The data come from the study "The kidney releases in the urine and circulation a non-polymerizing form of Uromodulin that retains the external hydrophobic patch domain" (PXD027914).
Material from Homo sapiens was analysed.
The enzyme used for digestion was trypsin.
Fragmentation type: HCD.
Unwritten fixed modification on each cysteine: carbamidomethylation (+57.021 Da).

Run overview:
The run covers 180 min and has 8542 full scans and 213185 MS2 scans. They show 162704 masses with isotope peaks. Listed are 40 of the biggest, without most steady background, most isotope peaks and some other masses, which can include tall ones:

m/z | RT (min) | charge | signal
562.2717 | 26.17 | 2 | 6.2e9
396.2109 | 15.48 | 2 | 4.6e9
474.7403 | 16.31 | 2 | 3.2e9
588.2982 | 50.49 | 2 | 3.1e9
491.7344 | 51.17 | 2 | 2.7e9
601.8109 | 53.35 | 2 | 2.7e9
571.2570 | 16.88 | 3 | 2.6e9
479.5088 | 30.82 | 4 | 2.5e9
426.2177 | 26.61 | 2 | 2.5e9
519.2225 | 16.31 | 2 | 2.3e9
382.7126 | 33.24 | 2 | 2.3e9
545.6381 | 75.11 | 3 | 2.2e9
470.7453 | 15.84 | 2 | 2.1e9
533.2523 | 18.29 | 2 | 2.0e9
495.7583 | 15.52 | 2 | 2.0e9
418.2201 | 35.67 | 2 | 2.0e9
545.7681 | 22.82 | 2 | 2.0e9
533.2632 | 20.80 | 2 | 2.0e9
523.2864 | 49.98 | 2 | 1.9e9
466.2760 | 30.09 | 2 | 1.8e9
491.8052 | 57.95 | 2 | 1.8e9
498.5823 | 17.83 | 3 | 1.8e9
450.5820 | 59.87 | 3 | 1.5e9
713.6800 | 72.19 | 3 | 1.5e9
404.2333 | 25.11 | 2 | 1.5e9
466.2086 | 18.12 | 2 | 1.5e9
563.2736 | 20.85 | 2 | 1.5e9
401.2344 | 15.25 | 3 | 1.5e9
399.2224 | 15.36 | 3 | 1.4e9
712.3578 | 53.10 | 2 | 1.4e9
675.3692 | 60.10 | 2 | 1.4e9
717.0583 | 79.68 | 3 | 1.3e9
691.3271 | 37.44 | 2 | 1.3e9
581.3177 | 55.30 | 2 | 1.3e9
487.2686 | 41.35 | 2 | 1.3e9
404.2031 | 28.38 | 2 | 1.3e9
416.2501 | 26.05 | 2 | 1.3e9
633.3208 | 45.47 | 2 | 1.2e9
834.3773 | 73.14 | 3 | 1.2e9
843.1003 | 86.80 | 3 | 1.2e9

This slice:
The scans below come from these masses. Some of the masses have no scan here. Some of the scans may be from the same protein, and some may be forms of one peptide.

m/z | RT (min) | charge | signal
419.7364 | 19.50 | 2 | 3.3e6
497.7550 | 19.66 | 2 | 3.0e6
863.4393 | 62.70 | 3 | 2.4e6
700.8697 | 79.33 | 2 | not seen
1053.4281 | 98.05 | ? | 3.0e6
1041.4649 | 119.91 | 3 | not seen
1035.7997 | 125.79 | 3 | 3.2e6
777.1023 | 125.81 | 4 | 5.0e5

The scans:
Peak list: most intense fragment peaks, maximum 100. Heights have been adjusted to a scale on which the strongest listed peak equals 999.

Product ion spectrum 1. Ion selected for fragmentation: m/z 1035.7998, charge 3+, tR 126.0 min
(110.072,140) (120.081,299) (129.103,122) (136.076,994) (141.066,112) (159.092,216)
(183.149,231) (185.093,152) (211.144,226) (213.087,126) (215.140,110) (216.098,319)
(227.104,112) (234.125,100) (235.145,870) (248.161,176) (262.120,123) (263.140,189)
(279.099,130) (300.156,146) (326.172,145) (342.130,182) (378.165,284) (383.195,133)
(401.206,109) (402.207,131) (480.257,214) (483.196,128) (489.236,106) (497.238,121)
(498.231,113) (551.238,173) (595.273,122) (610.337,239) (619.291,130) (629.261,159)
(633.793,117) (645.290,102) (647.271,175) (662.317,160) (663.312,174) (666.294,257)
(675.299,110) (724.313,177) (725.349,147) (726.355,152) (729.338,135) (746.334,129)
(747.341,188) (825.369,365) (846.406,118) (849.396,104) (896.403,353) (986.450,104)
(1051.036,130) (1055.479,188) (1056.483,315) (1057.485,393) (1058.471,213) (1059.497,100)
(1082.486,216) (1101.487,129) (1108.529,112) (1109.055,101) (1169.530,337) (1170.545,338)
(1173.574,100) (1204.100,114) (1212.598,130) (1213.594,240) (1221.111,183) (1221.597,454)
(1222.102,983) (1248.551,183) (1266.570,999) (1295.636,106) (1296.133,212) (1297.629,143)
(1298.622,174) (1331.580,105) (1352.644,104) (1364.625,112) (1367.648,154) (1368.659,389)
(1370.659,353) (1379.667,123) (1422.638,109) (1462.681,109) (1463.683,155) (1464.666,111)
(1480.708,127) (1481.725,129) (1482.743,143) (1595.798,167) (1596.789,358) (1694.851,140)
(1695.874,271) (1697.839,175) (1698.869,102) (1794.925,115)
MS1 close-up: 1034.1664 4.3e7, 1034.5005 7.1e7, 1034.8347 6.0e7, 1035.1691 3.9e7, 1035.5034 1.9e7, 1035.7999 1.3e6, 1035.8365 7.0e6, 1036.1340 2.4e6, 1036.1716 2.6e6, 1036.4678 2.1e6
Peak assignments: 110.072 = imm(H) | 120.081 = imm(F) | 129.103 = y1-H2O | 136.076 = imm(Y) | 159.092 = imm(W) | 235.145 = a2 | 248.161 = y2 | 263.140 = b2 | 326.172 = DPL internal | 378.165 = b3 | 480.257 = y4 | 489.236 = YDPL internal | 595.273 = y5 | 633.793 = y11++ | 724.313 = y6 | 825.369 = y7 | 896.403 = y8 | 1082.486 = y9 | 1169.530 = y10 | 1248.551 = y11-H2O | 1266.570 = y11 | 1364.625 = y23++ | 1379.667 = y12 | 1462.681 = y13-H2O | 1463.683 = y13-NH3 | 1480.708 = y13
Proposed peptide: VYDPLYCESVHN[Deamidated]FTLPSWATEDTMTK
Estimated confidence: 80%

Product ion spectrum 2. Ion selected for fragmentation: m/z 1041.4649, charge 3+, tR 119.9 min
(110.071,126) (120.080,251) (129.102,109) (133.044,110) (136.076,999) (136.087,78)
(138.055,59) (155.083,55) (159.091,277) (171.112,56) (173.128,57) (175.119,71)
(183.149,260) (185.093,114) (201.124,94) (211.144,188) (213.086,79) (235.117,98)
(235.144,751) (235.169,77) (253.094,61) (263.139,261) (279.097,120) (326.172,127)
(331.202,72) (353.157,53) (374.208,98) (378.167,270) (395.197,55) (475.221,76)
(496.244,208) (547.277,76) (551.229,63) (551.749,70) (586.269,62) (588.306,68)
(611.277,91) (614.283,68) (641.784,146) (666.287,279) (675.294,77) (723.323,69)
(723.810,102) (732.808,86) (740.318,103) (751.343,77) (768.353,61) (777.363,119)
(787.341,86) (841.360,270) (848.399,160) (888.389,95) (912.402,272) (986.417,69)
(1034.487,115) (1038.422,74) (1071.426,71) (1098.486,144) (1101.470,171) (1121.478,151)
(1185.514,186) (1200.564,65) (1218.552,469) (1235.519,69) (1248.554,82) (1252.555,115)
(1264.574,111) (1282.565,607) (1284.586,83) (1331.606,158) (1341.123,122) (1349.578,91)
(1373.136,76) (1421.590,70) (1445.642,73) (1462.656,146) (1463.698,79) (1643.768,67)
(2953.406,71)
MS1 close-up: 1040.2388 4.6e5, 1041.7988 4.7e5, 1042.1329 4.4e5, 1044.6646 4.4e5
Peak assignments: 110.071 = imm(H) | 120.080 = imm(F) | 129.102 = y1-H2O | 133.044 = imm(C(cam)) | 136.076 = imm(Y) | 159.091 = imm(W) | 183.149 = PL-CO internal | 185.093 = PS internal | 211.144 = PL internal | 213.086 = DP internal | 235.144 = a2 | 253.094 = HN[Deamidated] internal | 263.139 = b2 | 279.097 = YD internal | 326.172 = DPL internal | 374.208 = PLY internal | 378.167 = b3 | 395.197 = y3 | 475.221 = b4 | 496.244 = y4 | 547.277 = y5-CH4SO | 588.306 = b5 | 611.277 = y5 | 641.784 = y11++ | 740.318 = y6 | 777.363 = y7-CH4SO | 841.360 = y7 | 848.399 = y8-CH4SO | 912.402 = y8 | 1034.487 = y9-CH4SO | 1098.486 = y9 | 1185.514 = y10 | 1264.574 = y11-H2O | 1282.565 = y11 | 1643.768 = y14
Proposed peptide: VYDPLYCESVHN[Deamidated]FTLPSWATEDTM[Oxidation]TK picked at isotope +1
Estimated confidence: 90%

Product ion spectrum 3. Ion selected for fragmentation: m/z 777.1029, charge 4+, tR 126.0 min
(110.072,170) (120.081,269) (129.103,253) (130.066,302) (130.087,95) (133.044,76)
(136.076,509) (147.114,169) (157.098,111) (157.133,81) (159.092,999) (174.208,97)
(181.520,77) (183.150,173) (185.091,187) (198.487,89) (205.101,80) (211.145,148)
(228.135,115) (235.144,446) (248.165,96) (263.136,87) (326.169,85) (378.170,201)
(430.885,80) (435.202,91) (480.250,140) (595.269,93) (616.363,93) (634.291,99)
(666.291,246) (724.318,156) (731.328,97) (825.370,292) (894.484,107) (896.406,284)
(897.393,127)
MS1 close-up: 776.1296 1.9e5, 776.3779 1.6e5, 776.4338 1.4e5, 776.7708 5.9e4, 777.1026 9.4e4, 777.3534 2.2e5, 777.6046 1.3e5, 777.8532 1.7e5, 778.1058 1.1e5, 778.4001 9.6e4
Peak assignments: 110.072 = imm(H) | 120.081 = imm(F) | 129.103 = y1-H2O | 130.087 = y1-NH3 | 133.044 = imm(C(cam)) | 136.076 = imm(Y) | 147.114 = y1 | 157.098 = PS-CO internal | 159.092 = imm(W) | 183.150 = PL-CO internal | 185.091 = PS internal | 211.145 = PL internal | 235.144 = a2 | 248.165 = y2 | 263.136 = b2 | 378.170 = b3 | 480.250 = y4 | 595.269 = y5 | 724.318 = y6 | 825.370 = y7 | 896.406 = y8
Proposed peptide: VYDPLYCESVHN[Deamidated]FTLPSWATEDTMTK
Estimated confidence: 80%
Also possible: VYDPLYCESVHNFTLPSWATEDTMTK picked at isotope +1 10%

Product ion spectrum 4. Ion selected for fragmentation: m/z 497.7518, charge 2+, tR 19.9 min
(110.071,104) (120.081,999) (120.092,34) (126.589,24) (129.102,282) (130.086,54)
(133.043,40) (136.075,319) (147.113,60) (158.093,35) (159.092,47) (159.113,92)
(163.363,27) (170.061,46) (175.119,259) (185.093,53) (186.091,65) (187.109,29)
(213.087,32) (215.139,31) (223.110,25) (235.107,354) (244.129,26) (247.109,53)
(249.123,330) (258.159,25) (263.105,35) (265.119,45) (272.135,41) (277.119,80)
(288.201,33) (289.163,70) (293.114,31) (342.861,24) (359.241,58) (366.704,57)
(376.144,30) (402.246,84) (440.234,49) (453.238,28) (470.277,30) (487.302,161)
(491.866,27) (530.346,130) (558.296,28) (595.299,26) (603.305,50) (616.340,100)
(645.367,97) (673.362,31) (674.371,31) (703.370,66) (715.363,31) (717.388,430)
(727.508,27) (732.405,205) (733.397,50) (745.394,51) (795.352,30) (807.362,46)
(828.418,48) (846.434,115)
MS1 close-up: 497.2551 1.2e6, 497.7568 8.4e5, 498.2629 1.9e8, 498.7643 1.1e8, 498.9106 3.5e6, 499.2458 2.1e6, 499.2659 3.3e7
Peak assignments: 120.081 = imm(F) | 158.093 = y1-NH3 | 175.119 = y1 | 235.107 = a2 | 244.129 = DK internal | 263.105 = b2 | 272.135 = y2-NH3 | 289.163 = y2 | 366.704 = y6++ | 402.246 = y3 | 440.234 = y7++ | 530.346 = y4 | 645.367 = y5 | 715.363 = y6-NH3 | 732.405 = y6
Proposed peptide: DFSDKINR
Estimated confidence: 98%

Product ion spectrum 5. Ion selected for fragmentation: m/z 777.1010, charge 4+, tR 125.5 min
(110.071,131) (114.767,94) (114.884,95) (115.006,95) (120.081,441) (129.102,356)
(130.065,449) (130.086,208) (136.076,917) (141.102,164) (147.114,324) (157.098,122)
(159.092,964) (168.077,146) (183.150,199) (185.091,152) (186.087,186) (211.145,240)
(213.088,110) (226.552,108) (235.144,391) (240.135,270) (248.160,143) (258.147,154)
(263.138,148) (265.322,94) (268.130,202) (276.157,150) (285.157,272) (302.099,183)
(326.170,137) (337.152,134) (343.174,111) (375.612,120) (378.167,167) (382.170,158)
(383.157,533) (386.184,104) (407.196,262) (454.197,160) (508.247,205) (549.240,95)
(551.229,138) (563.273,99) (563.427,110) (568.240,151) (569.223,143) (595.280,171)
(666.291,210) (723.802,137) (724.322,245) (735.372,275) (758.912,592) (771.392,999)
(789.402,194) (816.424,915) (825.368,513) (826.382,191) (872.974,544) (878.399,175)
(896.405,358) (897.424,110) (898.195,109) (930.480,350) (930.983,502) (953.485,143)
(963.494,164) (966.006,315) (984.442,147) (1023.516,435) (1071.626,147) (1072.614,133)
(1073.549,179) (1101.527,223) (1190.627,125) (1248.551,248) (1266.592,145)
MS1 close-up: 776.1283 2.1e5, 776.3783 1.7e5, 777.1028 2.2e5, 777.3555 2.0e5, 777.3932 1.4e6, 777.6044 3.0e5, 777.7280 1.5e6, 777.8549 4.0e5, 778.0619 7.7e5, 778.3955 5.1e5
Peak assignments: 110.071 = imm(H) | 120.081 = imm(F) | 129.102 = y1-H2O | 130.086 = y1-NH3 | 136.076 = imm(Y) | 147.114 = y1 | 159.092 = imm(W) | 235.144 = a2 | 248.160 = y2 | 263.138 = b2 | 326.170 = DPL internal | 378.167 = b3 | 595.280 = y5 | 724.322 = y6 | 825.368 = y7 | 878.399 = y8-H2O | 896.405 = y8 | 1248.551 = y11-H2O
Proposed peptide: VYDPLYCESVHN[Deamidated]FTLPSWATEDTMTK
Estimated confidence: 90%

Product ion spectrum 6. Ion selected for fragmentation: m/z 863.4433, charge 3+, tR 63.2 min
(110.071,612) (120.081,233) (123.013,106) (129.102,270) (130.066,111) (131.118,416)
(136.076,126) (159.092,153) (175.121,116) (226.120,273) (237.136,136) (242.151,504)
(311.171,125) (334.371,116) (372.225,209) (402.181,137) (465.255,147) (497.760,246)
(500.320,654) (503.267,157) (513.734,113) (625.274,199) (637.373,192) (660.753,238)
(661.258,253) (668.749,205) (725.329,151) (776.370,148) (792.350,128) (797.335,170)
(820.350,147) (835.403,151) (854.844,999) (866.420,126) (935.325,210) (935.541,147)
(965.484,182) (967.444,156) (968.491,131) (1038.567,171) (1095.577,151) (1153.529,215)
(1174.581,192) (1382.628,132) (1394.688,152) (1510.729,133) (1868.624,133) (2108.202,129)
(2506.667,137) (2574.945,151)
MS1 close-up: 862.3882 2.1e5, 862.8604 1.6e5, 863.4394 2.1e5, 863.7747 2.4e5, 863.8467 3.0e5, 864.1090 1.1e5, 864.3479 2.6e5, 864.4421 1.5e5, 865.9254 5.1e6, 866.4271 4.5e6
Peak assignments: no assignments
Proposed peptide: no confident match

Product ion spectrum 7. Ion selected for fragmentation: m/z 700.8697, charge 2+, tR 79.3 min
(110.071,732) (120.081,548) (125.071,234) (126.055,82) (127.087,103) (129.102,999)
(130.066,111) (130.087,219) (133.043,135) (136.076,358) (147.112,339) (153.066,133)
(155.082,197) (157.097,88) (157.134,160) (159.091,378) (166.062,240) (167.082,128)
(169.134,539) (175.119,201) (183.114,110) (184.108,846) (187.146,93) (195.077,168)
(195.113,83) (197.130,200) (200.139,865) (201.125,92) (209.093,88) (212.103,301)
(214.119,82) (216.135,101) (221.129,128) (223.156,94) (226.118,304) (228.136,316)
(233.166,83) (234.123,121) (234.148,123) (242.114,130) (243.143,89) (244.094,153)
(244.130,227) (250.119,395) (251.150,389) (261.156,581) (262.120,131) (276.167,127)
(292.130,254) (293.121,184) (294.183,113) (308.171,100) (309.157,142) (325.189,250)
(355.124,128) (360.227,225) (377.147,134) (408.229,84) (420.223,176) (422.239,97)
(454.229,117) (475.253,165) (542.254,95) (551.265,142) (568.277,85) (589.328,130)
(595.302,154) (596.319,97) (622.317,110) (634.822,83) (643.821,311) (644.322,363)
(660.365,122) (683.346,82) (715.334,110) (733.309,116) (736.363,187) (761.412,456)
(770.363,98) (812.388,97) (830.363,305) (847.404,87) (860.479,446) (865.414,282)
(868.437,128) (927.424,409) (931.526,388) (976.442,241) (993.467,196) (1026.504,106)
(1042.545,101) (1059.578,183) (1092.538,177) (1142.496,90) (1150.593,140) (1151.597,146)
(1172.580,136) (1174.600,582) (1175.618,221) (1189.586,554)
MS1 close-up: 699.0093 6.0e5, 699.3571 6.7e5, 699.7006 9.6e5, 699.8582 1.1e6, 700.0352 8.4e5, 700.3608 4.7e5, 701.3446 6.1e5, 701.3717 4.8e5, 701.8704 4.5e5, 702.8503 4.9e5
Peak assignments: 110.071 = imm(H) | 120.081 = imm(F) | 129.102 = y1-H2O | 130.087 = y1-NH3 | 147.112 = y1 | 159.091 = imm(W) | 216.135 = y2-H2O | 223.156 = a2 | 234.148 = y2 | 251.150 = b2 | 308.171 = b3 | 420.223 = y3 | 551.265 = b5 | 644.322 = y11++ | 868.437 = b8 | 1150.593 = y10 | 1151.597 = y10 13C
Proposed peptide: LHGQDLFGIWSK
Estimated confidence: 95%

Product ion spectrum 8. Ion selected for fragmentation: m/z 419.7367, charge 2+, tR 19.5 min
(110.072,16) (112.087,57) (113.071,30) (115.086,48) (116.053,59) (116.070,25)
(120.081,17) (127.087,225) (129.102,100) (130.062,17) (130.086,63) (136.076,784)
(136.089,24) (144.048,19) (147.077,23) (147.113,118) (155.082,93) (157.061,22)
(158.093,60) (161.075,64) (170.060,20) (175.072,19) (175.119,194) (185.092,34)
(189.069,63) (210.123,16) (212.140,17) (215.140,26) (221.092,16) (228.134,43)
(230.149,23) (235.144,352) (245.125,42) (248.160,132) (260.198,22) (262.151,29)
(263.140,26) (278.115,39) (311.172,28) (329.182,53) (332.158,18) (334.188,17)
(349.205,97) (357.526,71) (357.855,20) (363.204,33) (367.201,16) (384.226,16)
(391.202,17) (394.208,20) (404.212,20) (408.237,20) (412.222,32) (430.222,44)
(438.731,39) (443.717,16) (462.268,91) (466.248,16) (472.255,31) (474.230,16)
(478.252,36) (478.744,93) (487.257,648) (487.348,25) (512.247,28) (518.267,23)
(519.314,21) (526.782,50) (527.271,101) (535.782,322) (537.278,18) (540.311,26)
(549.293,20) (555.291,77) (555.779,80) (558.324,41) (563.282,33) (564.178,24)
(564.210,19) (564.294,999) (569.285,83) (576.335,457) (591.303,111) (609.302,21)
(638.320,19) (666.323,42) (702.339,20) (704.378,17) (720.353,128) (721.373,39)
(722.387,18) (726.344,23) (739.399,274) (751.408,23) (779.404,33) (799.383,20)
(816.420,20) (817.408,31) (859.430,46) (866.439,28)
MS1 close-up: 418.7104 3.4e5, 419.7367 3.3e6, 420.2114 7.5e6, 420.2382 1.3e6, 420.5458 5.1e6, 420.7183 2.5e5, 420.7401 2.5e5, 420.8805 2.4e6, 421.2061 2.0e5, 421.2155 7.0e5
Peak assignments: 129.102 = y1-H2O | 130.086 = y1-NH3 | 136.076 = imm(Y) | 147.113 = y1 | 228.134 = GGL internal | 230.149 = y2-H2O | 235.144 = a2 | 245.125 = b2-H2O | 248.160 = y2 | 263.140 = b2 | 278.115 = YGG internal | 329.182 = GGLT internal | 349.205 = y3 | 472.255 = b5-H2O | 519.314 = y5 | 558.324 = y6-H2O | 576.335 = y6 | 739.399 = y7
Proposed peptide: VYGGLTTK
Estimated confidence: 90%

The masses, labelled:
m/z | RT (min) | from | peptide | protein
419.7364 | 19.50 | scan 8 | VYGGLTTK | PDCD6IP
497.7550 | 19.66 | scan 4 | DFSDKINR | PDCD6IP
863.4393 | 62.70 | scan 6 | not assigned | -
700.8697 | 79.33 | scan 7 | LHGQDLFGIWSK | ACP3
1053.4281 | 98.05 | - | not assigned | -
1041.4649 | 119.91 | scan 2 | VYDPLYCESVHN[Deamidated]FTLPSWATEDTM[Oxidation]TK picked at isotope +1 | ACP3
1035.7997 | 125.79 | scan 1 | VYDPLYCESVHN[Deamidated]FTLPSWATEDTMTK (uncertain) | ACP3, if the peptide is right
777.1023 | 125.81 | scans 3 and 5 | VYDPLYCESVHN[Deamidated]FTLPSWATEDTMTK | ACP3

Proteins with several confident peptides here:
- Scans 2, 3, 5 and 7: 2 peptides of Prostatic acid phosphatase (ACP3, P15309). These scans cover residues 197-234 of its 386 residues. Scan 1 may belong here too.
- Scans 4 and 8: 2 peptides of Programmed cell death 6-interacting protein (PDCD6IP, Q8WUM4). These scans cover residues 299-306 and 607-614 of its 868 residues.